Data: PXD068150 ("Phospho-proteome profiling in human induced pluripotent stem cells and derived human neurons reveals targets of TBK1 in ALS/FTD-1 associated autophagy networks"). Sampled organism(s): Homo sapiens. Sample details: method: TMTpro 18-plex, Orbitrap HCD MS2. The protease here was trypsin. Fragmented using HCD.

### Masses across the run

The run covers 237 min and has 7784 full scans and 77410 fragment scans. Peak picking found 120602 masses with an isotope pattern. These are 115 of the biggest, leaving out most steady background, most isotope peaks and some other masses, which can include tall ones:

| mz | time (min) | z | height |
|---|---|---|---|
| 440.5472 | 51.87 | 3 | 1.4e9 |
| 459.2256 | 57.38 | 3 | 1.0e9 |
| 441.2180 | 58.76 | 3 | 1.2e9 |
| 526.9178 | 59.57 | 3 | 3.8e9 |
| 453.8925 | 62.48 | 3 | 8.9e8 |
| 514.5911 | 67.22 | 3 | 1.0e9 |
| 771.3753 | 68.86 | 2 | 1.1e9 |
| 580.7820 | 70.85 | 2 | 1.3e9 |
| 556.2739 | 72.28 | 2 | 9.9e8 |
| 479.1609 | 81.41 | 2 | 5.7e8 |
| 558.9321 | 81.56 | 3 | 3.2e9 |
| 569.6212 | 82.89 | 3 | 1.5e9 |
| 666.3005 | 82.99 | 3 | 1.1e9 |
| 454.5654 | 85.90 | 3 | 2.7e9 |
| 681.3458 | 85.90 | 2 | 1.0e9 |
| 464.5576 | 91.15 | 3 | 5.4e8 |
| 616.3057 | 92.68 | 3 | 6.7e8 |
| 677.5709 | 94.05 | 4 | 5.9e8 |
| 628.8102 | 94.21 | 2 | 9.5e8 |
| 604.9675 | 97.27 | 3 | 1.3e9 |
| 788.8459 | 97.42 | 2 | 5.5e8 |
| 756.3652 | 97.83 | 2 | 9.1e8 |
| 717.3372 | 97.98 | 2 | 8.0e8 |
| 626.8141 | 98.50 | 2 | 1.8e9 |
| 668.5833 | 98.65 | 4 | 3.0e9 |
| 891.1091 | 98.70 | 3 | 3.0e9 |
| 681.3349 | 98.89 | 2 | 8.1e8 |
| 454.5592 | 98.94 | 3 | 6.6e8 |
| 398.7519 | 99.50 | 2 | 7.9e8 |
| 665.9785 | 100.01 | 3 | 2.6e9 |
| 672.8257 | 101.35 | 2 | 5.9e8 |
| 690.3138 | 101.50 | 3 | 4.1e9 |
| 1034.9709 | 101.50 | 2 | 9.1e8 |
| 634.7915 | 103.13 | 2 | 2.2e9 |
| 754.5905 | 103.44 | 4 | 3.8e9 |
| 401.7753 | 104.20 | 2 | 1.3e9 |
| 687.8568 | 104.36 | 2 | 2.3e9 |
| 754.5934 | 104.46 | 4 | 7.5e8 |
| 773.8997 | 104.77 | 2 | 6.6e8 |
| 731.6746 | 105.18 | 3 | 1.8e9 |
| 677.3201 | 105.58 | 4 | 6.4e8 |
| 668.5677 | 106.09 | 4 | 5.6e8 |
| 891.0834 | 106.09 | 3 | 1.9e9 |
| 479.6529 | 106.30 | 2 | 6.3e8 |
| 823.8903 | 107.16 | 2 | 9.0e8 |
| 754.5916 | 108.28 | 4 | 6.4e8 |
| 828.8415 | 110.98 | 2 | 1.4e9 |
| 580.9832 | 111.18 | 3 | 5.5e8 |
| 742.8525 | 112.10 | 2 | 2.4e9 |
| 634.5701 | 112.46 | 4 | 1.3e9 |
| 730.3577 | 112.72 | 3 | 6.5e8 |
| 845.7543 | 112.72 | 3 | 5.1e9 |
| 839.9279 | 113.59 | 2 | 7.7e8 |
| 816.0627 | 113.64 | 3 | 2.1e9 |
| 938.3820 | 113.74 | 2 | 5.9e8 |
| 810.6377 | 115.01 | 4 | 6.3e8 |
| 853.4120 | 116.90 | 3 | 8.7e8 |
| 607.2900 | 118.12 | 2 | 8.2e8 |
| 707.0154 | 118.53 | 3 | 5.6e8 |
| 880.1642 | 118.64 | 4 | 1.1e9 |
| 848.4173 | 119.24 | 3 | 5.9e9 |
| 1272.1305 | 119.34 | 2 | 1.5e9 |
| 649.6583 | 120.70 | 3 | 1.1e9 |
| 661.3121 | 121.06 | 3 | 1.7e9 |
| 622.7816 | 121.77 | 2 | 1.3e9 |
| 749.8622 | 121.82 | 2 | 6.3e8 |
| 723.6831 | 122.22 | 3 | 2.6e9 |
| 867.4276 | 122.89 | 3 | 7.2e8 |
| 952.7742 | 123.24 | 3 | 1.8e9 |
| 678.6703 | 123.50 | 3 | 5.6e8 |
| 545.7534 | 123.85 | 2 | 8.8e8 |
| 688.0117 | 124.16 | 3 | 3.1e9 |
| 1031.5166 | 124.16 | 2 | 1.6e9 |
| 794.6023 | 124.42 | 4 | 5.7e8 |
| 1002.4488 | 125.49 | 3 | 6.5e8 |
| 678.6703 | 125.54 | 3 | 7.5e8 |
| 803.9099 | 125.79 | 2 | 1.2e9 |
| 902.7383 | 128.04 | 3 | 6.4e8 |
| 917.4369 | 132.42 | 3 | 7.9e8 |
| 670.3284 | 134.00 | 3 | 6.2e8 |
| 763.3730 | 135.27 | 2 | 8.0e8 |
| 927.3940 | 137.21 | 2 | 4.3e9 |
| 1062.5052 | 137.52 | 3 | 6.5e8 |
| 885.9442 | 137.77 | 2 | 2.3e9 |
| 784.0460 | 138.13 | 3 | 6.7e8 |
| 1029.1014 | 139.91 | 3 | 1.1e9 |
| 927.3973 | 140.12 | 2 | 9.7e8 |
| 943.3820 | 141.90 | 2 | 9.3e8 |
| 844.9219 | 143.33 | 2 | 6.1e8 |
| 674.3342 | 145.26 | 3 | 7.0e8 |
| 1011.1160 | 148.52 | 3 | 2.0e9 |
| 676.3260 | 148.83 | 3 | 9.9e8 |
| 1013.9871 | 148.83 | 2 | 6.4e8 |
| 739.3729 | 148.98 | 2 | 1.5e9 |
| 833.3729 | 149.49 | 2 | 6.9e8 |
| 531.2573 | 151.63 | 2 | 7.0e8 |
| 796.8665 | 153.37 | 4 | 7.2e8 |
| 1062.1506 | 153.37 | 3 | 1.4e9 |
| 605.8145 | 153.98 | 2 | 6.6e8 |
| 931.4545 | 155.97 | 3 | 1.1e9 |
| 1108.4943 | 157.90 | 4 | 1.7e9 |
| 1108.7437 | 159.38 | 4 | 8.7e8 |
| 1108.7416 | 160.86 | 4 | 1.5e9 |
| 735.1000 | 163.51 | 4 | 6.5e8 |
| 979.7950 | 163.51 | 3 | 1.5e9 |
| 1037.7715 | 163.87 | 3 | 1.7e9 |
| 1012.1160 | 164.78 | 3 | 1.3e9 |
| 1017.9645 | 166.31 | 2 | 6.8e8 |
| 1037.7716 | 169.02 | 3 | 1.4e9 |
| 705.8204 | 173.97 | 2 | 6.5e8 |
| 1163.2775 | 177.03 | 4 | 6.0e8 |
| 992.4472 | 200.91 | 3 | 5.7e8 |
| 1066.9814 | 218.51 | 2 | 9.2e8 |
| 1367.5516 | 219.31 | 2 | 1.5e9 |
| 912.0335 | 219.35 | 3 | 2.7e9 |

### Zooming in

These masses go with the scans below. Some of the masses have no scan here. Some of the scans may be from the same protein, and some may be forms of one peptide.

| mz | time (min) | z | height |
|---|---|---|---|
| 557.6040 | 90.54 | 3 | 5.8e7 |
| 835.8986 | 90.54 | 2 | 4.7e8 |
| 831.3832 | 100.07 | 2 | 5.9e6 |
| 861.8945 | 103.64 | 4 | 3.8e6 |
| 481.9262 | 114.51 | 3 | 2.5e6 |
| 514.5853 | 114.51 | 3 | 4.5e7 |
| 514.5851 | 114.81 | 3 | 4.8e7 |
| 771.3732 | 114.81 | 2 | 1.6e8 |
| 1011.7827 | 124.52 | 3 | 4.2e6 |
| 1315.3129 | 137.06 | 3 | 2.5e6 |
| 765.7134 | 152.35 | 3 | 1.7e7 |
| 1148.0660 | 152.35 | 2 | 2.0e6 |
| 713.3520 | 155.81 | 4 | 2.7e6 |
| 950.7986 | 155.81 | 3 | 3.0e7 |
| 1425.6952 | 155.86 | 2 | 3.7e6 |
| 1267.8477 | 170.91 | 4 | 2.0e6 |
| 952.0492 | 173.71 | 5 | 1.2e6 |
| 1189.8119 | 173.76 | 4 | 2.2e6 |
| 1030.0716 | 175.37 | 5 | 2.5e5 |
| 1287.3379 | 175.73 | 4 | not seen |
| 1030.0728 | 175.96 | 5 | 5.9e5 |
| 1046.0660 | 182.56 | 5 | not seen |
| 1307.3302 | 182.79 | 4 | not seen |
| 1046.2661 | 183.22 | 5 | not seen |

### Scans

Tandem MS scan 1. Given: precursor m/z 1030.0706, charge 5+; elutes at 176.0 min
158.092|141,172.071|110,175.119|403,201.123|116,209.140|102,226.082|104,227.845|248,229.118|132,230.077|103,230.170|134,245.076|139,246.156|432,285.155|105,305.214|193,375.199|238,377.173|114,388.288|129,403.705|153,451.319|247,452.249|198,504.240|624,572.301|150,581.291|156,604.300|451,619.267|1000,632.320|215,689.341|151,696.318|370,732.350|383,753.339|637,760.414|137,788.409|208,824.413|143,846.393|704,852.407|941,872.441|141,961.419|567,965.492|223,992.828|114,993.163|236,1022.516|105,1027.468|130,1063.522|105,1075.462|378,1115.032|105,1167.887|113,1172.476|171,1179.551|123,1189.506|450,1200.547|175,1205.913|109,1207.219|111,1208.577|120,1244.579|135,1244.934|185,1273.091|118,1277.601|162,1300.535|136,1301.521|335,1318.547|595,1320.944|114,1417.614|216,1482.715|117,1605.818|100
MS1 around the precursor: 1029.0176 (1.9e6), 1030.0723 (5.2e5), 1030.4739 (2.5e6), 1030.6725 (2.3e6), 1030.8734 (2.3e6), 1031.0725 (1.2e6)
Identified fragments:
y1-NH3: 158.092
NG internal: 172.071
y1: 175.119
VE-CO internal: 201.123
VE internal: 229.118
ND internal: 230.077
ED internal: 245.076
y2: 246.156
LGN internal: 285.155
cleaved tag: 305.214
y3: 375.199
b1: 452.249
y4: 504.240
b2: 581.291
y5: 619.267
y6: 732.350
y7: 846.393
y8: 961.419
y9: 1075.462
y10-NH3: 1172.476
y10: 1189.506
y11-H2O: 1300.535
y11-NH3: 1301.521
y11: 1318.547
y12: 1417.614
Best candidate: [+304.2071]-M[+15.9949]ENGVLGNALEGVHVEEEEGEK[+304.2071]TEDES[+79.9663]LVENNDNIDEEAR [70%]; alternatively [+304.2071]-M[+15.9949]ENGVLGNALEGVHVEEEEGEK[+304.2071]T[+79.9663]EDESLVENNDNIDEEAR [15%]
Positional isomers that this scan does not fully resolve.
From: Nuclear autoantigenic sperm protein (NASP, P49321)

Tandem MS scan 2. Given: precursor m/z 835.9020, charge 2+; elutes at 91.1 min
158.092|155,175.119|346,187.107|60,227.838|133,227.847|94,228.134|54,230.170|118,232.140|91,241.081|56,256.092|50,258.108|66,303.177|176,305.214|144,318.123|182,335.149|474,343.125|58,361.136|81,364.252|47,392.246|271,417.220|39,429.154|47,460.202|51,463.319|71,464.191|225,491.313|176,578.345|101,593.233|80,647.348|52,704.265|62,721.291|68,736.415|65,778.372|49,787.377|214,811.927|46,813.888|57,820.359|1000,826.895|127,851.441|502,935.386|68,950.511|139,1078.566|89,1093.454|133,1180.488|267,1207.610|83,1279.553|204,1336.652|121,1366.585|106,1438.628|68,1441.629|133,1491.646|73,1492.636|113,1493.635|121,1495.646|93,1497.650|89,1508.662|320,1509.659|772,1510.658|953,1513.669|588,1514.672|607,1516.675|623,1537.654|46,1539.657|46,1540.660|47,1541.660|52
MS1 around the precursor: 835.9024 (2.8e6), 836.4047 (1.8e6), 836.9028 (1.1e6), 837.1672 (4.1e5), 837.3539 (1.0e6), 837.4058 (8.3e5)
Identified fragments:
y1-NH3: 158.092
y1: 175.119
VS internal: 187.107
VQ internal: 228.134
QE internal: 258.108
cleaved tag: 305.214
y2-NH3: 318.123
y2: 335.149
SGTD internal: 361.136
a1: 364.252
b1: 392.246
a2: 463.319
y3: 464.191
b2: 491.313
b3: 578.345
y4: 593.233
y5-NH3: 704.265
y5: 721.291
b5: 736.415
y6: 820.359
p-H2O^2: 826.895
b6: 851.441
y7: 935.386
b7: 950.511
b8: 1078.566
y9: 1093.454
y10: 1180.488
b9: 1207.610
y11: 1279.553
b10: 1336.652
Best candidate: [+304.2071]-SVSGTDVQEEC[+57.0215]R [99%]
From: Nuclear autoantigenic sperm protein (NASP, P49321)

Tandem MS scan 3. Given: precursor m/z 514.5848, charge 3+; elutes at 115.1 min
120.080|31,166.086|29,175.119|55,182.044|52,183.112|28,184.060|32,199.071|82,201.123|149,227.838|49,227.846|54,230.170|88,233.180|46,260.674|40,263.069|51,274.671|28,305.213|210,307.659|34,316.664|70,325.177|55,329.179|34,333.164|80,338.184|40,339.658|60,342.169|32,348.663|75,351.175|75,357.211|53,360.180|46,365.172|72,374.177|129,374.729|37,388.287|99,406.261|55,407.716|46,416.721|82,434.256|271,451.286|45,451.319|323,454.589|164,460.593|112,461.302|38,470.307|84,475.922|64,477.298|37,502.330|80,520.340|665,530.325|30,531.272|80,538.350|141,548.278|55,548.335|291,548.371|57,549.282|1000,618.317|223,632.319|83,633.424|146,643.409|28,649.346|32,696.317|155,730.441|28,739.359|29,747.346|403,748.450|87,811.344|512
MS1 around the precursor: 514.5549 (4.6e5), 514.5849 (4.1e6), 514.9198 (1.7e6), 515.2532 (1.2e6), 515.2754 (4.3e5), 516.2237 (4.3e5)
Identified fragments:
y2-H3PO4^2: 260.674
DM[+15.9949] internal: 263.069
cleaved tag: 305.213
y4-H3PO4^2: 374.729
a1: 406.261
b1: 434.256
y1: 451.319
y2-H3PO4: 520.340
b2-H2O: 531.272
b2: 549.282
y2: 618.317
b3-CH4SO: 632.319
y3-H3PO4: 633.424
b3: 696.317
b4-CH4SO: 747.346
y4-H3PO4: 748.450
b4: 811.344
Best candidate: [+304.2071]-EDM[+15.9949]DIS[+79.9663]K[+304.2071] [99%]
From: Nuclear autoantigenic sperm protein (NASP, P49321)

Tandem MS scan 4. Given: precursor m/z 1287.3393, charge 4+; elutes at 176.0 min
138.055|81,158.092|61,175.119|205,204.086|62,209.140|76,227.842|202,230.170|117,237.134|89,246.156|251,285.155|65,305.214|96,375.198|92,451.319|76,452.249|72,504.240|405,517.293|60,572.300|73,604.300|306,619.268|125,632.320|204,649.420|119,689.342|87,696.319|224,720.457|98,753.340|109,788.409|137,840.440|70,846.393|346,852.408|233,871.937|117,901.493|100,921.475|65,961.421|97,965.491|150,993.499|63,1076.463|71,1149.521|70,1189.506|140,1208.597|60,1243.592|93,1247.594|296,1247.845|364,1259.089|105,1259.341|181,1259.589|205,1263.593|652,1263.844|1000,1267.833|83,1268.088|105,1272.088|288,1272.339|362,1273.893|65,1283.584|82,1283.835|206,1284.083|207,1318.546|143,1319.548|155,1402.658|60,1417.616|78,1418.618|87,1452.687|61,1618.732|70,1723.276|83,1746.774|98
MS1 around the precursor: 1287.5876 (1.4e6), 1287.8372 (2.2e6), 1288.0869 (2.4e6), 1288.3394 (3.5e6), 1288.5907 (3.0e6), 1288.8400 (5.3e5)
Identified fragments:
y1-NH3: 158.092
y1: 175.119
y2: 246.156
LGN internal: 285.155
cleaved tag: 305.214
y3: 375.198
b1: 452.249
y4: 504.240
b2-CH4SO: 517.293
y5: 619.268
y7: 846.393
y8: 961.421
y10: 1189.506
b21-NH3^2: 1263.593
b21^2: 1272.088
y11: 1318.546
y11 iso1: 1319.548
y12: 1417.616
y12 iso1: 1418.618
y15: 1746.774
Best candidate: [+304.2071]-M[+15.9949]ENGVLGNALEGVHVEEEEGEK[+304.2071]T[+79.9663]EDESLVENNDNIDEEAR [70%]; alternatively [+304.2071]-M[+15.9949]ENGVLGNALEGVHVEEEEGEK[+304.2071]TEDES[+79.9663]LVENNDNIDEEAR [20%]
Positional isomers that this scan does not fully resolve.
From: Nuclear autoantigenic sperm protein (NASP, P49321)

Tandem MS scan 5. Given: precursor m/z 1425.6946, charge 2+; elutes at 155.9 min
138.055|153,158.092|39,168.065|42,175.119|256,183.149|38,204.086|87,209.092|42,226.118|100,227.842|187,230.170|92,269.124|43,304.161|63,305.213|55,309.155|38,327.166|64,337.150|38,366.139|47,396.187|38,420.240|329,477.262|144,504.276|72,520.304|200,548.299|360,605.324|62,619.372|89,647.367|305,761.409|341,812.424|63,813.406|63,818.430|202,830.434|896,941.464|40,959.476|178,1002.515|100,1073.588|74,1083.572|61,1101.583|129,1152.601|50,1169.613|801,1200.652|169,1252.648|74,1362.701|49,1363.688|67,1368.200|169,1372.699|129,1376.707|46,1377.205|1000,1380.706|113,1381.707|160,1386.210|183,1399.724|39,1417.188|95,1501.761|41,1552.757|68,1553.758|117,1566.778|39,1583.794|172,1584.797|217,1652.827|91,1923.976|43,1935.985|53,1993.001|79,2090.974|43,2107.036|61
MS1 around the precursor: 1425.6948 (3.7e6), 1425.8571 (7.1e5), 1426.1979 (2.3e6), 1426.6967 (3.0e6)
Identified fragments:
y1-NH3: 158.092
y1: 175.119
PQ internal: 226.118
NGP internal: 269.124
y2: 304.161
cleaved tag: 305.213
PQT-H2O internal: 309.155
PQT internal: 327.166
b1: 420.240
b2: 477.262
y4: 504.276
a3: 520.304
b3: 548.299
y5: 605.324
a4: 619.372
b4: 647.367
b5: 761.409
y7-H2O: 812.424
y7-NH3: 813.406
b6: 818.430
y7: 830.434
y8-H2O: 941.464
y8: 959.476
b8: 1002.515
a9: 1073.588
b9-H2O: 1083.572
b9: 1101.583
y10: 1169.613
b10: 1200.652
y11-H3PO4: 1252.648
b12: 1372.699
p-H3PO4^2: 1376.707
y12-H3PO4: 1380.706
y12-H3PO4 iso1: 1381.707
p-NH3^2: 1417.188
y14-H3PO4: 1552.757
y14-H3PO4 iso1: 1553.758
b14-H3PO4: 1583.794
b14-H3PO4 iso1: 1584.797
Best candidate: [+304.2071]-DGAVNGPSVVGDQT[+79.9663]PIEPQTSIER [99%]
From: Nuclear autoantigenic sperm protein (NASP, P49321)

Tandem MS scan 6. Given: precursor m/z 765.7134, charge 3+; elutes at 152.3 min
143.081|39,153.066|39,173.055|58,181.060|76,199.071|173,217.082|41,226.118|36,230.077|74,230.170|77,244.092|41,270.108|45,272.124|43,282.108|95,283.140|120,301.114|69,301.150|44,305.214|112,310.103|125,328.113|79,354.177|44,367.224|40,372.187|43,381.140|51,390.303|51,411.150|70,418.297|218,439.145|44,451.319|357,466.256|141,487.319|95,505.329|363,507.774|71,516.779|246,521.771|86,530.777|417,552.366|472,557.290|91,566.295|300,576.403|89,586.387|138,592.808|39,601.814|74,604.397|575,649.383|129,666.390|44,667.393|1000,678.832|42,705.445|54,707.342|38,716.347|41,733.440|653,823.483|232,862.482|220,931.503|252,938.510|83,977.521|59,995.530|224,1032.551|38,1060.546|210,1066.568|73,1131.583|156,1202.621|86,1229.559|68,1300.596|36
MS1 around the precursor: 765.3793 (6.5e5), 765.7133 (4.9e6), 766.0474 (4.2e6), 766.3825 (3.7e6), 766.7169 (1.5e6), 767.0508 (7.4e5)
Identified fragments:
AA internal: 143.081
GD internal: 173.055
DT-H2O internal: 199.071
DT internal: 217.082
GDG internal: 230.077
AGD internal: 244.092
EAA internal: 272.124
AGDG internal: 301.114
cleaved tag: 305.214
a1: 390.303
b1: 418.297
y1: 451.319
b2-H2O: 487.319
b2: 505.329
y2: 552.366
a3: 576.403
b3-H2O: 586.387
b3: 604.397
y3-H2O: 649.383
y3: 667.393
a4: 705.445
b4: 733.440
y5: 823.483
b5: 862.482
b6-H3PO4: 931.503
y6: 938.510
y7-H2O: 977.521
y7: 995.530
b7-H3PO4: 1060.546
y8: 1066.568
b8-H3PO4: 1131.583
b9-H3PO4: 1202.621
b8: 1229.559
b9: 1300.596
Best candidate: [+304.2071]-LSVEES[+79.9663]EAAGDGVDTK[+304.2071] [99%]
From: Nuclear autoantigenic sperm protein (NASP, P49321)

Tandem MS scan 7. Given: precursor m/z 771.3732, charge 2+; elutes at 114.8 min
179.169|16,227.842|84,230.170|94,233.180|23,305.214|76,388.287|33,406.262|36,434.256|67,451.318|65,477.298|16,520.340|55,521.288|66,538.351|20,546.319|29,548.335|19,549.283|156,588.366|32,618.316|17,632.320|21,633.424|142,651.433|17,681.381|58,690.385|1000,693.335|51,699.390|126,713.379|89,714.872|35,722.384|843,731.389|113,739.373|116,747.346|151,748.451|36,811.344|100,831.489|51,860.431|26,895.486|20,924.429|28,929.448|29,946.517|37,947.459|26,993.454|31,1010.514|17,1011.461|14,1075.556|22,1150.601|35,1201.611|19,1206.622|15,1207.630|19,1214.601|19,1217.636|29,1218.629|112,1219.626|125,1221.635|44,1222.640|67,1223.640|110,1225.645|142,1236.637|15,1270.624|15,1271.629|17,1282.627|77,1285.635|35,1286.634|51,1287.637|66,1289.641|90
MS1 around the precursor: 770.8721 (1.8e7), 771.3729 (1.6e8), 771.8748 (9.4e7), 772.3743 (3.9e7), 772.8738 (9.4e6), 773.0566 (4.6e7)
The same neutral mass as scan 3, at another charge and at about the same time. The peaks in common include scan 3's b1, b2, b4, y1 and y2.
Identified fragments:
cleaved tag: 305.214
a1: 406.262
b1: 434.256
y1: 451.318
y2-H3PO4: 520.340
a2: 521.288
b2: 549.283
y2: 618.316
b3-CH4SO: 632.320
y3-H3PO4: 633.424
p-H3PO4^2: 722.384
p-CH4SO^2: 739.373
b4-CH4SO: 747.346
y4-H3PO4: 748.451
b4: 811.344
b5-CH4SO: 860.431
y5-H3PO4: 895.486
b5: 924.429
y5: 993.454
y6-H3PO4: 1010.514
Best candidate: [+304.2071]-EDM[+15.9949]DIS[+79.9663]K[+304.2071] [99%]
From: Nuclear autoantigenic sperm protein (NASP, P49321)

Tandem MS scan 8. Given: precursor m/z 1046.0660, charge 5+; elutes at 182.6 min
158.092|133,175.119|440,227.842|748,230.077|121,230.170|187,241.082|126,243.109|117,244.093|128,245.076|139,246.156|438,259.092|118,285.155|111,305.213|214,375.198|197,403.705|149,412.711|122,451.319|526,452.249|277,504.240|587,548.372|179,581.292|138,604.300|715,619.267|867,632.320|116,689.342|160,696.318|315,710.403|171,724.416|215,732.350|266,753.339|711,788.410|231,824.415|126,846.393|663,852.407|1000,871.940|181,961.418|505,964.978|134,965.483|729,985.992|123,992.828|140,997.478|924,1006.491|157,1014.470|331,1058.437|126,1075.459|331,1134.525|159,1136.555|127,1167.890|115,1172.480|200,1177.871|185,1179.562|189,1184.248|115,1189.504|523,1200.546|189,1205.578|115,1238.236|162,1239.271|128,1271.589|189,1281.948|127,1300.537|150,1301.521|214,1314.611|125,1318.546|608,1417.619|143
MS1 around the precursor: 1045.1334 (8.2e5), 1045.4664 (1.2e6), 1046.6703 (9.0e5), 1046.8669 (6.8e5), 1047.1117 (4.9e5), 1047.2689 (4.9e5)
Identified fragments:
y1-NH3: 158.092
y1: 175.119
GNA internal: 243.109
y2: 246.156
LGN internal: 285.155
cleaved tag: 305.213
y3: 375.198
b1: 452.249
y4: 504.240
b2: 581.292
y5: 619.267
y6: 732.350
y7: 846.393
y8: 961.418
y9-NH3: 1058.437
y9: 1075.459
y10-NH3: 1172.480
y10: 1189.504
y11-H2O: 1300.537
y11-NH3: 1301.521
y11: 1318.546
y12: 1417.619
Best candidate: [+304.2071]-M[+15.9949]ENGVLGNALEGVHVEEEEGEK[+304.2071]T[+79.9663]EDES[+79.9663]LVENNDNIDEEAR [90%]
From: Nuclear autoantigenic sperm protein (NASP, P49321)

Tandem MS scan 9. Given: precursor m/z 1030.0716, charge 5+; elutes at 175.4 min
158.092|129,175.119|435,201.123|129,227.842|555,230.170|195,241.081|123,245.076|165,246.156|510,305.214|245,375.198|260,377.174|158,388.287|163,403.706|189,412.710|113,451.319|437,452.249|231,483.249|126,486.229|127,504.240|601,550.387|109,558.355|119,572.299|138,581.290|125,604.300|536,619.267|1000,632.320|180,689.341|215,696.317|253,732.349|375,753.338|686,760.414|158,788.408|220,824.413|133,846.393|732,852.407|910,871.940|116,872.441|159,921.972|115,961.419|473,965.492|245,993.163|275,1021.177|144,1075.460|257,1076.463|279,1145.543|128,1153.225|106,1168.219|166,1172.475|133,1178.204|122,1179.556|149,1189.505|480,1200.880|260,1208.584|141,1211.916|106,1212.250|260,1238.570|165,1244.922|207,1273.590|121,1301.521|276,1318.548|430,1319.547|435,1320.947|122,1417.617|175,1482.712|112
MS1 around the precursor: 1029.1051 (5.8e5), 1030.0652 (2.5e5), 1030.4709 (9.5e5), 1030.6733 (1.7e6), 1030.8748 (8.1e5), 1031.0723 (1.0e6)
Against scan 8, the neutral mass is about 79.97 Da lighter. The peaks in common include that scan's y5, y6, y7, y8, y9, y10, y11 and y12.
Identified fragments:
y1-NH3: 158.092
y1: 175.119
y2: 246.156
cleaved tag: 305.214
y3: 375.198
b1: 452.249
y4-H2O: 486.229
y4: 504.240
b2: 581.290
y5: 619.267
y6: 732.349
y7: 846.393
y8: 961.419
y9: 1075.460
y9 iso1: 1076.463
y10-NH3: 1172.475
y10: 1189.505
y11-NH3: 1301.521
y11: 1318.548
y11 iso1: 1319.547
y12: 1417.617
Best candidate: [+304.2071]-M[+15.9949]ENGVLGNALEGVHVEEEEGEK[+304.2071]TEDES[+79.9663]LVENNDNIDEEAR [70%]; alternatively [+304.2071]-M[+15.9949]ENGVLGNALEGVHVEEEEGEK[+304.2071]T[+79.9663]EDESLVENNDNIDEEAR [15%]
Positional isomers that this scan does not fully resolve.
From: Nuclear autoantigenic sperm protein (NASP, P49321)

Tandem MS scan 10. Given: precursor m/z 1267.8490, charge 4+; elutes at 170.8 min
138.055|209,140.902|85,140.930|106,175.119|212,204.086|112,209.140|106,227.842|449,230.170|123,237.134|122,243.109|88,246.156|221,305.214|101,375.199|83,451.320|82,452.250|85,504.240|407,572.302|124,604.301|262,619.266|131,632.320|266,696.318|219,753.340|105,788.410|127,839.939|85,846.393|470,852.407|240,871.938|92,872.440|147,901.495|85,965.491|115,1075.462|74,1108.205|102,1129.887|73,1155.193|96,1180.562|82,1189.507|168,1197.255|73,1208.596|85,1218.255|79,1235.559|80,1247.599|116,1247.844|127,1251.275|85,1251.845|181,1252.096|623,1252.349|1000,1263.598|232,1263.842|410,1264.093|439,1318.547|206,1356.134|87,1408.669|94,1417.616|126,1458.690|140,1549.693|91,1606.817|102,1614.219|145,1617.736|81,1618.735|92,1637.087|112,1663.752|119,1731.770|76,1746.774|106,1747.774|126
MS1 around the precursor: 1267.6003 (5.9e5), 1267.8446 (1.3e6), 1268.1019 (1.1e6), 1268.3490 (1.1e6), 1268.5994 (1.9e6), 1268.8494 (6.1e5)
Identified fragments:
y1: 175.119
GNA internal: 243.109
y2: 246.156
cleaved tag: 305.214
y3: 375.199
b1: 452.250
y4: 504.240
y5: 619.266
b3-CH4SO: 632.320
b3: 696.318
b4: 753.340
b5-CH4SO: 788.410
y7: 846.393
b5: 852.407
b14^2: 871.938
b14^2 iso1: 872.440
b6-CH4SO: 901.495
b6: 965.491
y9: 1075.462
y10: 1189.507
y11: 1318.547
y12: 1417.616
y14: 1617.736
y14 iso1: 1618.735
y27^2: 1731.770
y15: 1746.774
y15 iso1: 1747.774
Best candidate: [+304.2071]-M[+15.9949]EN[+0.9840]GVLGNALEGVHVEEEEGEK[+304.2071]TEDESLVENNDNIDEEAR at M+1 [90%]
From: Nuclear autoantigenic sperm protein (NASP, P49321)

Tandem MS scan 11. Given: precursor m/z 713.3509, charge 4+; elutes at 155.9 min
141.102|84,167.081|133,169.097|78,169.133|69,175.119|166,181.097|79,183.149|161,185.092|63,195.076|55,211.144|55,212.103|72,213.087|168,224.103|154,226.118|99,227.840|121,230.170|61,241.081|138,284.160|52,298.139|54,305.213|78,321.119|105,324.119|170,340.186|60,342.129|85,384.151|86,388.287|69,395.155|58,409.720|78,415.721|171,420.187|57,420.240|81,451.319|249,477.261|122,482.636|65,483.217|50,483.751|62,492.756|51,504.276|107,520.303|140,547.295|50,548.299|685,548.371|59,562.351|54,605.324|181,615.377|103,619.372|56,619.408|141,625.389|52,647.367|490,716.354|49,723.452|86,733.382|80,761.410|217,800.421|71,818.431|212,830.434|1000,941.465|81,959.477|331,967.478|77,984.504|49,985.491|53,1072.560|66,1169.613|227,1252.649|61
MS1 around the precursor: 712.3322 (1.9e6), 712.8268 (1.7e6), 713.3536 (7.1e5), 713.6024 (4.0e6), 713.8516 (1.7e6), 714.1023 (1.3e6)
Same neutral mass as scan 5, in a different charge state and at about the same time. Recurring here: that scan's b5, b6, y1, y4, y5, y7, y8 and y10.
Identified fragments:
PS-H2O internal: 167.081
y1: 175.119
PI-CO internal: 183.149
PS internal: 185.092
PI internal: 211.144
PQ internal: 226.118
PSV internal: 284.160
cleaved tag: 305.213
PIE internal: 340.186
y7^2: 415.721
b1: 420.240
b2: 477.261
y4: 504.276
a3: 520.303
b3: 548.299
y5: 605.324
a4: 619.372
b4: 647.367
y6-NH3: 716.354
y6: 733.382
b5: 761.410
b6-H2O: 800.421
b6: 818.431
y7: 830.434
y8-H2O: 941.465
y8: 959.477
b8-H2O: 984.504
b8-NH3: 985.491
y9: 1072.560
y10: 1169.613
y11-H3PO4: 1252.649
Best candidate: [+304.2071]-DGAVNGPSVVGDQT[+79.9663]PIEPQTSIER [70%]; alternatively [+304.2071]-DGAVNGPS[+79.9663]VVGDQTPIEPQTSIER [30%]
Positional isomers that this scan does not fully resolve.
From: Nuclear autoantigenic sperm protein (NASP, P49321)

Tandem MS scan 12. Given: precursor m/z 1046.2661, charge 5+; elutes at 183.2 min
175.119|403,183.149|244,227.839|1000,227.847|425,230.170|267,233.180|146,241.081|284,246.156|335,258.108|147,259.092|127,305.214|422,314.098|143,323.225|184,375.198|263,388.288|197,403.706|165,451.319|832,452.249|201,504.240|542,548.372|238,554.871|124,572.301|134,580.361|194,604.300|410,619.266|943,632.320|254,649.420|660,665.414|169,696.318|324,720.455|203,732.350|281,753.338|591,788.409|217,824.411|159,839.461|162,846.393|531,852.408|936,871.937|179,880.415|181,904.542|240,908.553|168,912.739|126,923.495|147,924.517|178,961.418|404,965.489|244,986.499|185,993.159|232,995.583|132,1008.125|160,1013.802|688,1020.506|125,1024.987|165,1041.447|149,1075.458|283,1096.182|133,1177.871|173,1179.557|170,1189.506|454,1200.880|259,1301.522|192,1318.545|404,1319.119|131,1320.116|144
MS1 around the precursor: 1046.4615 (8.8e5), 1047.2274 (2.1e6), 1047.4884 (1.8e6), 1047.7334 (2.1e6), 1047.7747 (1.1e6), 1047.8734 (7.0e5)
Against scan 8, the neutral mass is about 1.00 Da heavier. Recurring here: that scan's y4, y5, y6, y7, y8, y9, y10 and y11.
Identified fragments:
y1: 175.119
EE-H2O internal: 241.081
y2: 246.156
EE internal: 259.092
cleaved tag: 305.214
y3: 375.198
b1: 452.249
y4: 504.240
y5: 619.266
b3-CH4SO: 632.320
b3: 696.318
y6: 732.350
b4: 753.338
b5-CH4SO: 788.409
a5: 824.411
y7: 846.393
b5: 852.408
b14^2: 871.937
y8: 961.418
b6: 965.489
y9: 1075.458
b24^3: 1096.182
b19^2: 1179.557
y10: 1189.506
y11-NH3: 1301.522
y11: 1318.545
Best candidate: [+304.2071]-M[+15.9949]EN[+0.9840]GVLGNALEGVHVEEEEGEK[+304.2071]T[+79.9663]EDES[+79.9663]LVENNDNIDEEAR [90%]
From: Nuclear autoantigenic sperm protein (NASP, P49321)

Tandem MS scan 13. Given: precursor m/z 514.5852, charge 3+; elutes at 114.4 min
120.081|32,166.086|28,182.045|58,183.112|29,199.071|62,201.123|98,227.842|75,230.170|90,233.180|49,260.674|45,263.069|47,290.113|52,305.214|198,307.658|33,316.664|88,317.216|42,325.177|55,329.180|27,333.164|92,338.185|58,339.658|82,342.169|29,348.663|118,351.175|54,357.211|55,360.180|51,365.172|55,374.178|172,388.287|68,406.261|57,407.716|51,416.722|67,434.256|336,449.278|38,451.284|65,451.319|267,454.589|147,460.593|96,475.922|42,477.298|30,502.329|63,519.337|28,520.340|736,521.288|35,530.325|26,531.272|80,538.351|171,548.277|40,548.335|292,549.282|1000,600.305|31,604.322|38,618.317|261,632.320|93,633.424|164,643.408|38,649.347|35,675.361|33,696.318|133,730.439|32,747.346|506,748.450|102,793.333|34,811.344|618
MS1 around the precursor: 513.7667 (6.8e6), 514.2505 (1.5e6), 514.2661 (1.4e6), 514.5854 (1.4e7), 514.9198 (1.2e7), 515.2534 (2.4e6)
The same precursor as scan 3. Recurring here: scan 3's b1, b2, b3, b4, y1 and y2.
Identified fragments:
y2-H3PO4^2: 260.674
DM[+15.9949] internal: 263.069
cleaved tag: 305.214
y3-H3PO4^2: 317.216
a1: 406.261
b1: 434.256
y1: 451.319
y2-H3PO4: 520.340
a2: 521.288
b2-H2O: 531.272
b2: 549.282
y2-H2O: 600.305
y2: 618.317
b3-CH4SO: 632.320
y3-H3PO4: 633.424
b3: 696.318
b4-CH4SO: 747.346
y4-H3PO4: 748.450
b4-H2O: 793.333
b4: 811.344
Best candidate: [+304.2071]-EDM[+15.9949]DIS[+79.9663]K[+304.2071] [99%]
From: Nuclear autoantigenic sperm protein (NASP, P49321)

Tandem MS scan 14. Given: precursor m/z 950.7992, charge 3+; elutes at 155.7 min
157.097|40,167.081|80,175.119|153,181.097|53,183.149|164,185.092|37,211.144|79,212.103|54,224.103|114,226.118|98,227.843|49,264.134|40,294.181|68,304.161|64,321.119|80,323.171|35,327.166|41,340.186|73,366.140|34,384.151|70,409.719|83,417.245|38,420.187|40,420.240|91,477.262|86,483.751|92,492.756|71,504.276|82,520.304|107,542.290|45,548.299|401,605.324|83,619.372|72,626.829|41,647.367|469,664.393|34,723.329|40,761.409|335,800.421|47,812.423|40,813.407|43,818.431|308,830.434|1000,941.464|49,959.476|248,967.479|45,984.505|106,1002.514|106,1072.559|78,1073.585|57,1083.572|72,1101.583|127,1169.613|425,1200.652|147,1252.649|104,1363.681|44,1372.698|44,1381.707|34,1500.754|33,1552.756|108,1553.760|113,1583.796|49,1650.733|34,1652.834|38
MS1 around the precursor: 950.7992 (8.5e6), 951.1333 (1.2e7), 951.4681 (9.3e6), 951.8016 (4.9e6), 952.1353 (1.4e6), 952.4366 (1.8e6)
The same neutral mass as scan 5, at another charge and at about the same time. Shared peaks include scan 5's b12, y1, y2, y4, y5, y7, y8 and y10.
Identified fragments:
VG internal: 157.097
PS-H2O internal: 167.081
y1: 175.119
PI-CO internal: 183.149
PS internal: 185.092
PI internal: 211.144
PQ internal: 226.118
y2: 304.161
PQT internal: 327.166
PIE internal: 340.186
y3: 417.245
b1: 420.240
b2: 477.262
y4: 504.276
a3: 520.304
b3: 548.299
y5: 605.324
a4: 619.372
y11-H3PO4^2: 626.829
b4: 647.367
b5: 761.409
b6-H2O: 800.421
y7-H2O: 812.423
y7-NH3: 813.407
b6: 818.431
y7: 830.434
y8-H2O: 941.464
y8: 959.476
b8-H2O: 984.505
b8: 1002.514
y9: 1072.559
a9: 1073.585
b9-H2O: 1083.572
b9: 1101.583
y10: 1169.613
b10: 1200.652
y11-H3PO4: 1252.649
b12: 1372.698
b13: 1500.754
y14-H3PO4: 1552.756
y14-H3PO4 iso1: 1553.760
b14-H3PO4: 1583.796
y14: 1650.733
Best candidate: [+304.2071]-DGAVNGPSVVGDQT[+79.9663]PIEPQTSIER [99%]
From: Nuclear autoantigenic sperm protein (NASP, P49321)

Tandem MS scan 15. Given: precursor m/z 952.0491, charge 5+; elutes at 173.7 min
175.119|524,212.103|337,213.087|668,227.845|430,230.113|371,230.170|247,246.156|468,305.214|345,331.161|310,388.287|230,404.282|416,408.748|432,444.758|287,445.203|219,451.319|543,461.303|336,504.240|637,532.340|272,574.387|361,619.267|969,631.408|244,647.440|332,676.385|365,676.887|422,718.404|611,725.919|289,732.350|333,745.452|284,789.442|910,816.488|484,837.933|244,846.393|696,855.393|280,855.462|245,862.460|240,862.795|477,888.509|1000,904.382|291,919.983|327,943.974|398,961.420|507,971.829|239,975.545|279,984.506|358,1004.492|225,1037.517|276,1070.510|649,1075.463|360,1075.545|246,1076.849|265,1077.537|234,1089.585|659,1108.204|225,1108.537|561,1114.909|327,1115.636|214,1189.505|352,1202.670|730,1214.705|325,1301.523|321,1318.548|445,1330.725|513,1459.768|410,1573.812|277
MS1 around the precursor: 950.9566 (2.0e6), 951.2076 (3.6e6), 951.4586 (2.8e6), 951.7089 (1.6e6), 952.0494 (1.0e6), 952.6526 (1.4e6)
Against scan 8, this peptide measures about 470.08 Da lighter. Recurring here: that scan's y4, y5, y6, y7, y8, y9, y10 and y11.
Identified fragments:
y1: 175.119
y2: 246.156
cleaved tag: 305.214
b2: 461.303
y4: 504.240
b3: 574.387
y5: 619.267
b4: 631.408
b11^2: 676.385
b11^2 iso1: 676.887
b12^2: 725.919
y6: 732.350
b5: 745.452
b6: 816.488
y7: 846.393
b19^3: 862.460
b19^3 iso1: 862.795
y8: 961.420
y9: 1075.463
b9: 1115.636
y10: 1189.505
b10: 1214.705
y11-NH3: 1301.523
y11: 1318.548
Best candidate: [+304.2071]-GVLGNALEGVHVEEEEGEK[+304.2071]TEDES[+79.9663]LVENNDNIDEEAR [65%]; alternatively [+304.2071]-GVLGNALEGVHVEEEEGEK[+304.2071]T[+79.9663]EDESLVENNDNIDEEAR [30%]
Positional isomers that this scan does not fully resolve.
From: Nuclear autoantigenic sperm protein (NASP, P49321)

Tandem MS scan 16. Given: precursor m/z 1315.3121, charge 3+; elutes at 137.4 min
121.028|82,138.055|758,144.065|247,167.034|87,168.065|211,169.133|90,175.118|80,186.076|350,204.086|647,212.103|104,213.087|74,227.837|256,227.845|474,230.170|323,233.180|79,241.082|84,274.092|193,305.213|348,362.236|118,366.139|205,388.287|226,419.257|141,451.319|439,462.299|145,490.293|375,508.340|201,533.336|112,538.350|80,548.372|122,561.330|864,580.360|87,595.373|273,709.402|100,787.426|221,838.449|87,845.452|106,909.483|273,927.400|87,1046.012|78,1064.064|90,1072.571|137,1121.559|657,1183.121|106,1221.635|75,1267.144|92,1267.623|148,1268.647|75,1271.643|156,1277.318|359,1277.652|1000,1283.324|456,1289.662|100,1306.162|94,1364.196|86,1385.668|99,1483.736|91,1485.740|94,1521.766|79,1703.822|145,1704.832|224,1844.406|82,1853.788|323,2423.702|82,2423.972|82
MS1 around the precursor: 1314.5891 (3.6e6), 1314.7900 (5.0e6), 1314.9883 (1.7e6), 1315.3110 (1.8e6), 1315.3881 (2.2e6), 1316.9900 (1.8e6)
Identified fragments:
cleaved tag: 305.213
b1: 362.236
b2: 419.257
y1: 451.319
a3: 462.299
b3: 490.293
a4: 533.336
b4: 561.330
y2: 580.360
y3: 709.402
b6: 787.426
y4: 838.449
y5: 909.483
y7: 1121.559
y17-H2O^2: 1271.643
b13: 1483.736
y12: 1703.822
y12 iso1: 1704.832
Best candidate: [+304.2071]-GGAAPEGPNEAEVTS[+79.9663]GK[+304.2071]PEQEVPDAEEEK[+304.2071] [65%]; alternatively [+304.2071]-GGAAPEGPNEAEVT[+79.9663]SGK[+304.2071]PEQEVPDAEEEK[+304.2071] [25%]
Positional isomers that this scan does not fully resolve.
From: Nuclear autoantigenic sperm protein (NASP, P49321)

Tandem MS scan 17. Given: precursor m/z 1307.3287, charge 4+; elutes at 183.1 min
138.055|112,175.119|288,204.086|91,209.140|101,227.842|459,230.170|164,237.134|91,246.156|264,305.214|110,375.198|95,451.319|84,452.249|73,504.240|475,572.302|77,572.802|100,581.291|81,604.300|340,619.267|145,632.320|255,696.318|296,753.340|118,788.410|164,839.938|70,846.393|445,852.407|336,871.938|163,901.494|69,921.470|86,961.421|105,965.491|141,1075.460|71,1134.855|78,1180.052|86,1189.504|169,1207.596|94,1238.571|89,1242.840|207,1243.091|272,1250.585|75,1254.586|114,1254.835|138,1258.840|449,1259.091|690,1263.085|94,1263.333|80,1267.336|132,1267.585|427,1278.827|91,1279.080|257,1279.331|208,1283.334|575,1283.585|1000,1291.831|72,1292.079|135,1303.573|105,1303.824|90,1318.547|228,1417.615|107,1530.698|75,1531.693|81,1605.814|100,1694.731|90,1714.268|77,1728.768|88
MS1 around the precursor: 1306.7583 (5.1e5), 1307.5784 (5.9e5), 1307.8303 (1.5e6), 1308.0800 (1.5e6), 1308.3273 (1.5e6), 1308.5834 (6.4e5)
The same neutral mass as scan 8, in a different charge state and at about the same time. Shared peaks include that scan's y4, y5, y7, y8, y9, y10, y11 and y12.
Identified fragments:
y1: 175.119
y2: 246.156
cleaved tag: 305.214
y3: 375.198
b1: 452.249
y4: 504.240
b2: 581.291
y5: 619.267
y7: 846.393
y8: 961.421
y9: 1075.460
y10: 1189.504
b21-H2O^2: 1263.085
y11: 1318.547
y12: 1417.615
y13: 1530.698
y13 iso1: 1531.693
y15-H3PO4: 1728.768
Best candidate: [+304.2071]-M[+15.9949]ENGVLGNALEGVHVEEEEGEK[+304.2071]T[+79.9663]EDES[+79.9663]LVENNDNIDEEAR [90%]
From: Nuclear autoantigenic sperm protein (NASP, P49321)

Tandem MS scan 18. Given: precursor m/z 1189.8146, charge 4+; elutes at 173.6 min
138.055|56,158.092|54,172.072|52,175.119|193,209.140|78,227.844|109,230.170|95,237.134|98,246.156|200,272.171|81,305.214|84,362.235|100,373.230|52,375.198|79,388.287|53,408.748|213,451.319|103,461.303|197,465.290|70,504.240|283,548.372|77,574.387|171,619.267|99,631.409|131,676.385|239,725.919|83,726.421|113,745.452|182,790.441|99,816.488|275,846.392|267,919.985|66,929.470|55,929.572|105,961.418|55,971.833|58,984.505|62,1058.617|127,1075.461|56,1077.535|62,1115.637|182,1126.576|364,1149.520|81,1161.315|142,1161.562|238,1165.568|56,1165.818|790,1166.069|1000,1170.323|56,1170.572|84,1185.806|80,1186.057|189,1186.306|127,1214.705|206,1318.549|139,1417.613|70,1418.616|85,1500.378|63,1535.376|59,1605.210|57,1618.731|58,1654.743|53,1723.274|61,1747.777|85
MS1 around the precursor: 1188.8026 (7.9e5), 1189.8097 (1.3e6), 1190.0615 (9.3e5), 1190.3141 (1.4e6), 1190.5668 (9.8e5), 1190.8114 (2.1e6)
Against scan 17, the neutral mass is about 470.06 Da lighter. Recurring here: scan 17's y3, y4, y5, y7, y8, y9, y11 and y12.
Identified fragments:
y1-NH3: 158.092
GN internal: 172.072
y1: 175.119
VH-CO internal: 209.140
VH internal: 237.134
y2: 246.156
cleaved tag: 305.214
b1: 362.235
y3: 375.198
b2: 461.303
y4: 504.240
b3: 574.387
y5: 619.267
b4: 631.409
b11^2: 676.385
b12^2: 725.919
b12^2 iso1: 726.421
b5: 745.452
b13^2: 790.441
b6: 816.488
y7: 846.392
b7: 929.572
y8: 961.418
b8: 1058.617
y9: 1075.461
b9: 1115.637
b10: 1214.705
y11: 1318.549
y12: 1417.613
y12 iso1: 1418.616
Best candidate: [+304.2071]-GVLGNALEGVHVEEEEGEK[+304.2071]TEDES[+79.9663]LVENNDNIDEEAR [65%]; alternatively [+304.2071]-GVLGNALEGVHVEEEEGEK[+304.2071]T[+79.9663]EDESLVENNDNIDEEAR [30%]
Positional isomers that this scan does not fully resolve.
From: Nuclear autoantigenic sperm protein (NASP, P49321)

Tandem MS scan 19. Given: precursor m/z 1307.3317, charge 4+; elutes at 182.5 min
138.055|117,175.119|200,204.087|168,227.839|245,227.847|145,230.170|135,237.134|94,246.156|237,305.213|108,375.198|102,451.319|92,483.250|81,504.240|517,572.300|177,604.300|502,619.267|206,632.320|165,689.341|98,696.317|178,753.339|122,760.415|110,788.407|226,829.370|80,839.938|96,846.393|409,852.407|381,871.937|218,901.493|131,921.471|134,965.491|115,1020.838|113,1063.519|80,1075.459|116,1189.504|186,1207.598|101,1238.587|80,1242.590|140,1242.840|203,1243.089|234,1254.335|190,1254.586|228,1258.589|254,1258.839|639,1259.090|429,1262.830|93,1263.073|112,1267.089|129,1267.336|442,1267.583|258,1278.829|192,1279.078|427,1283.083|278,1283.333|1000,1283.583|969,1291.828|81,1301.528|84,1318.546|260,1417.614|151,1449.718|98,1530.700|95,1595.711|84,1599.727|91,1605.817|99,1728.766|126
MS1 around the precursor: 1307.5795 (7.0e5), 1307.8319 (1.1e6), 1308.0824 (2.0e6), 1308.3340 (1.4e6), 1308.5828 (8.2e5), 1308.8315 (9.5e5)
Same neutral mass as scan 8, in a different charge state and at about the same time. The peaks in common include scan 8's y3, y4, y5, y7, y9, y10, y11 and y12.
Identified fragments:
y1: 175.119
y2: 246.156
cleaved tag: 305.213
y3: 375.198
y4: 504.240
y5: 619.267
y7-NH3: 829.370
y7: 846.393
y9: 1075.459
y10: 1189.504
y11-NH3: 1301.528
y11: 1318.546
y12: 1417.614
y13: 1530.700
y14-H3PO4: 1599.727
y15-H3PO4: 1728.766
Best candidate: [+304.2071]-M[+15.9949]ENGVLGNALEGVHVEEEEGEK[+304.2071]T[+79.9663]EDES[+79.9663]LVENNDNIDEEAR [90%]
From: Nuclear autoantigenic sperm protein (NASP, P49321)

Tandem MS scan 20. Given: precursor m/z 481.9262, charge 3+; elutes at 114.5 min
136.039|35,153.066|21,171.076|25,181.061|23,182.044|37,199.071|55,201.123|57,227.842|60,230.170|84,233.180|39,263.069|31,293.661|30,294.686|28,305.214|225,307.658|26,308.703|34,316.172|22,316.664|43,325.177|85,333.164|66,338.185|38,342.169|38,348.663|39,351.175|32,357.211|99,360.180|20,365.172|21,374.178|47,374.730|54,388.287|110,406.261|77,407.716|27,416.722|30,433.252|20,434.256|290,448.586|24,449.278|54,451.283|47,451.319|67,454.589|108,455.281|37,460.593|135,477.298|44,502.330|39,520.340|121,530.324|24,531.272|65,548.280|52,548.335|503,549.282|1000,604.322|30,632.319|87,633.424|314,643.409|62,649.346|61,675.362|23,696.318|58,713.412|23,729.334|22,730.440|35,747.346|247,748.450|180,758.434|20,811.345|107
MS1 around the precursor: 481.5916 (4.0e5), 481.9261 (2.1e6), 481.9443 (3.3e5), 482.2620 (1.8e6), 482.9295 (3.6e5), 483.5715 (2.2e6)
Compared with scan 7, the neutral mass is about 97.98 Da lighter. The peaks in common include scan 7's b1, b2, b4 and y1. Shifted by that mass: scan 7's y2 to 520.340.
Identified fragments:
DM[+15.9949] internal: 263.069
cleaved tag: 305.214
y3-NH3^2: 308.703
y4^2: 374.730
a1: 406.261
b1: 434.256
y1: 451.319
p-CH4SO^3: 460.593
y2-H2O: 502.330
y2: 520.340
b2-H2O: 531.272
b2: 549.282
b3-CH4SO: 632.319
y3: 633.424
b3: 696.318
y4-H2O: 730.440
b4-CH4SO: 747.346
y4: 748.450
b4: 811.345
Best candidate: [+304.2071]-EDM[+15.9949]DIS[-18.0106]K[+304.2071] [90%]
From: Nuclear autoantigenic sperm protein (NASP, P49321)

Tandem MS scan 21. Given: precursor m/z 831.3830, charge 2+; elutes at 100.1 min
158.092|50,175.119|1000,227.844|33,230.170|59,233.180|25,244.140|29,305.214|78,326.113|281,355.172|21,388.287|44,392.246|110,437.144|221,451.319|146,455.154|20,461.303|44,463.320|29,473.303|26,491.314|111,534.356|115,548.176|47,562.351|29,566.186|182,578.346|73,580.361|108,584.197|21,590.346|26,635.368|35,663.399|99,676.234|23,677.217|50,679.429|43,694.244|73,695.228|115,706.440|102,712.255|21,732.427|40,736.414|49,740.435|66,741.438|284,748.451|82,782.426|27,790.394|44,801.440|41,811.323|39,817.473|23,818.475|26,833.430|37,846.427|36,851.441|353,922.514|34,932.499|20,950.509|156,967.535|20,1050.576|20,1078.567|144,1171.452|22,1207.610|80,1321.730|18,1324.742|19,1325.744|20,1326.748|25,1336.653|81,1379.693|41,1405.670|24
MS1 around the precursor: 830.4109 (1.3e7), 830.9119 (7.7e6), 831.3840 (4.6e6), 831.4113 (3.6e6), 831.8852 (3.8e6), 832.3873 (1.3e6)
Compared with scan 2, the neutral mass is about 9.04 Da lighter. Recurring here: that scan's b3, b5, b6, b7, b8, b9, b10 and y1. Shifted by that mass: that scan's y2 to 326.113, y3 to 455.154, y4 to 584.197, y5 to 712.255, y6 to 811.323.
Identified fragments:
y1-NH3: 158.092
y1: 175.119
cleaved tag: 305.214
y2: 326.113
b1: 392.246
y3-H2O: 437.144
y3: 455.154
a2: 463.320
b2-H2O: 473.303
b2: 491.314
y4-H2O: 566.186
b3: 578.346
y4: 584.197
b4: 635.368
y5-H2O: 694.244
y5-NH3: 695.228
y5: 712.255
b5: 736.414
y6: 811.323
b6-H2O: 833.430
b6: 851.441
a7: 922.514
b7-H2O: 932.499
b7: 950.509
a8: 1050.576
b8: 1078.567
y10: 1171.452
b9: 1207.610
b10: 1336.653
Best candidate: [+304.2071]-SVSGTDVQEEC[+47.9847]R [90%]
From: Nuclear autoantigenic sperm protein (NASP, P49321)

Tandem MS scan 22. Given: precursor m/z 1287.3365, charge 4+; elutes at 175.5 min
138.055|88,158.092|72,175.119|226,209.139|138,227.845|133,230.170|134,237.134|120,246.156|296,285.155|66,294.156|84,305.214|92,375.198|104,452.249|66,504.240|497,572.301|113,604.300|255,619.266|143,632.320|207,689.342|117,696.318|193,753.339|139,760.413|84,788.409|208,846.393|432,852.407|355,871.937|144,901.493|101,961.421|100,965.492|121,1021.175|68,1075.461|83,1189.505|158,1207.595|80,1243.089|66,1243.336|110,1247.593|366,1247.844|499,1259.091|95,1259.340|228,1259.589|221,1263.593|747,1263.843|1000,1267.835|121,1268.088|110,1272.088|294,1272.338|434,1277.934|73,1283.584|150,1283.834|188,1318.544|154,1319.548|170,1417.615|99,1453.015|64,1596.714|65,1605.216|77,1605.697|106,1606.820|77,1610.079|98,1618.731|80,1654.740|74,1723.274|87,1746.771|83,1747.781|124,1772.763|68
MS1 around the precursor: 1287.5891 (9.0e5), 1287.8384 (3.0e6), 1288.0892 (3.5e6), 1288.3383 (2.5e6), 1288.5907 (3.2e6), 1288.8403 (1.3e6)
Compared with scan 17, the neutral mass is about 79.97 Da lighter. Recurring here: that scan's y4, y5, y7, y8, y9, y10, y11 and y12.
Identified fragments:
y1-NH3: 158.092
y1: 175.119
y2: 246.156
LGN internal: 285.155
GVH internal: 294.156
cleaved tag: 305.214
y3: 375.198
b1: 452.249
y4: 504.240
y5: 619.266
y7: 846.393
y8: 961.421
y9: 1075.461
y10: 1189.505
b21-NH3^2: 1263.593
b21^2: 1272.088
y11: 1318.544
y11 iso1: 1319.548
y12: 1417.615
y15: 1746.771
y15 iso1: 1747.781
Best candidate: [+304.2071]-M[+15.9949]ENGVLGNALEGVHVEEEEGEK[+304.2071]T[+79.9663]EDESLVENNDNIDEEAR [70%]; alternatively [+304.2071]-M[+15.9949]ENGVLGNALEGVHVEEEEGEK[+304.2071]TEDES[+79.9663]LVENNDNIDEEAR [20%]
Positional isomers that this scan does not fully resolve.
From: Nuclear autoantigenic sperm protein (NASP, P49321)

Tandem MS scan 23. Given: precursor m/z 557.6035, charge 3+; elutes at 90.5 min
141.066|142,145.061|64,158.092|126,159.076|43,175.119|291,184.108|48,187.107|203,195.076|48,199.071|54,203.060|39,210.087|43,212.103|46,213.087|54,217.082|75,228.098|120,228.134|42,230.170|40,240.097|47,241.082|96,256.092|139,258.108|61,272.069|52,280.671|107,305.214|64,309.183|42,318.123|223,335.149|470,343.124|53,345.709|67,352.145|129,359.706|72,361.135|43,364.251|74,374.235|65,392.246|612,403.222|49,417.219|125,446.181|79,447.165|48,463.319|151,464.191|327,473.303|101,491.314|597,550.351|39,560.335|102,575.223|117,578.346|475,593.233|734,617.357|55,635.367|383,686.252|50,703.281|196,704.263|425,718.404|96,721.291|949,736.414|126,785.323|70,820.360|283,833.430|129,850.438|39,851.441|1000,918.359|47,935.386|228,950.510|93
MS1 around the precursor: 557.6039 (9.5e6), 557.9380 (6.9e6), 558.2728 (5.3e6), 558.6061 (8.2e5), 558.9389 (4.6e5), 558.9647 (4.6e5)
Same neutral mass as scan 2, in a different charge state. Shared peaks include scan 2's b7, y1, y2, y3, y4, y5, y6 and y7.
Identified fragments:
GT-H2O internal: 141.066
SG internal: 145.061
y1-NH3: 158.092
GT internal: 159.076
y1: 175.119
VS internal: 187.107
TD-H2O internal: 199.071
TD internal: 217.082
VQ internal: 228.134
QE-H2O internal: 240.097
QE internal: 258.108
cleaved tag: 305.214
y2-NH3: 318.123
y2: 335.149
y5-H2O^2: 352.145
SGTD internal: 361.135
a1: 364.251
b1: 392.246
y3-H2O: 446.181
y3-NH3: 447.165
a2: 463.319
y3: 464.191
b2-H2O: 473.303
b2: 491.314
a3: 550.351
b3-H2O: 560.335
y4-H2O: 575.223
b3: 578.346
y4: 593.233
b4-H2O: 617.357
b4: 635.367
y5-H2O: 703.281
y5-NH3: 704.263
b5-H2O: 718.404
y5: 721.291
b5: 736.414
y6: 820.360
b6-H2O: 833.430
b6: 851.441
y7-NH3: 918.359
y7: 935.386
b7: 950.510
Best candidate: [+304.2071]-SVSGTDVQEEC[+57.0215]R [99%]
From: Nuclear autoantigenic sperm protein (NASP, P49321)

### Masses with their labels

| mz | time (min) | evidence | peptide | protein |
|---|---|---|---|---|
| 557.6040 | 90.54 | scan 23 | [+304.2071]-SVSGTDVQEEC[+57.0215]R | NASP |
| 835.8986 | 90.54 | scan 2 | [+304.2071]-SVSGTDVQEEC[+57.0215]R | NASP |
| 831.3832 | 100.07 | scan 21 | [+304.2071]-SVSGTDVQEEC[+47.9847]R | NASP |
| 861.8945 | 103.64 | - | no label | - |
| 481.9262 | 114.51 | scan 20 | [+304.2071]-EDM[+15.9949]DIS[-18.0106]K[+304.2071] | NASP |
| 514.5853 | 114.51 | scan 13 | [+304.2071]-EDM[+15.9949]DIS[+79.9663]K[+304.2071] | NASP |
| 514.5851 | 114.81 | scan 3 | [+304.2071]-EDM[+15.9949]DIS[+79.9663]K[+304.2071] | NASP |
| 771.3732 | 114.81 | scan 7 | [+304.2071]-EDM[+15.9949]DIS[+79.9663]K[+304.2071] | NASP |
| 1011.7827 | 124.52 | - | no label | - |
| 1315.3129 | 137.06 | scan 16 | [+304.2071]-GGAAPEGPNEAEVTS[+79.9663]GK[+304.2071]PEQEVPDAEEEK[+304.2071] (site uncertain) | NASP |
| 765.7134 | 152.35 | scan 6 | [+304.2071]-LSVEES[+79.9663]EAAGDGVDTK[+304.2071] | NASP |
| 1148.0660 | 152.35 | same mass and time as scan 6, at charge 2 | [+304.2071]-LSVEES[+79.9663]EAAGDGVDTK[+304.2071] | NASP |
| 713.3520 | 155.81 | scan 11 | [+304.2071]-DGAVNGPSVVGDQT[+79.9663]PIEPQTSIER (site uncertain) | NASP |
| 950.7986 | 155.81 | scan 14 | [+304.2071]-DGAVNGPSVVGDQT[+79.9663]PIEPQTSIER | NASP |
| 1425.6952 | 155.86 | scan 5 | [+304.2071]-DGAVNGPSVVGDQT[+79.9663]PIEPQTSIER | NASP |
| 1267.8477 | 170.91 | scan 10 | [+304.2071]-M[+15.9949]EN[+0.9840]GVLGNALEGVHVEEEEGEK[+304.2071]TEDESLVENNDNIDEEAR at M+1 | NASP |
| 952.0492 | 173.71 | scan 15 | [+304.2071]-GVLGNALEGVHVEEEEGEK[+304.2071]TEDES[+79.9663]LVENNDNIDEEAR (site uncertain) | NASP |
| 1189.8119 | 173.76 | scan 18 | [+304.2071]-GVLGNALEGVHVEEEEGEK[+304.2071]TEDES[+79.9663]LVENNDNIDEEAR (site uncertain) | NASP |
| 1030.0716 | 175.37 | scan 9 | [+304.2071]-M[+15.9949]ENGVLGNALEGVHVEEEEGEK[+304.2071]TEDES[+79.9663]LVENNDNIDEEAR (site uncertain) | NASP |
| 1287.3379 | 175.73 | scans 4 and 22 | [+304.2071]-M[+15.9949]ENGVLGNALEGVHVEEEEGEK[+304.2071]T[+79.9663]EDESLVENNDNIDEEAR (site uncertain) | NASP |
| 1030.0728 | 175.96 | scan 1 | [+304.2071]-M[+15.9949]ENGVLGNALEGVHVEEEEGEK[+304.2071]TEDES[+79.9663]LVENNDNIDEEAR (site uncertain) | NASP |
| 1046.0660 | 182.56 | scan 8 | [+304.2071]-M[+15.9949]ENGVLGNALEGVHVEEEEGEK[+304.2071]T[+79.9663]EDES[+79.9663]LVENNDNIDEEAR | NASP |
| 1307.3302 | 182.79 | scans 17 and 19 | [+304.2071]-M[+15.9949]ENGVLGNALEGVHVEEEEGEK[+304.2071]T[+79.9663]EDES[+79.9663]LVENNDNIDEEAR | NASP |
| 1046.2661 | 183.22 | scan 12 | [+304.2071]-M[+15.9949]EN[+0.9840]GVLGNALEGVHVEEEEGEK[+304.2071]T[+79.9663]EDES[+79.9663]LVENNDNIDEEAR | NASP |

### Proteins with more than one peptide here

- Scans 1, 2, 3, 4, 5, 6, 7, 8, 9, 10, 11, 12, 13, 14, 15, 16, 17, 18, 19, 20, 21, 22 and 23: 7 peptides of Nuclear autoantigenic sperm protein (NASP, P49321). These scans cover residues 101-140, 184-190, 215-255, 377-400 and 427-442 of its 788 residues.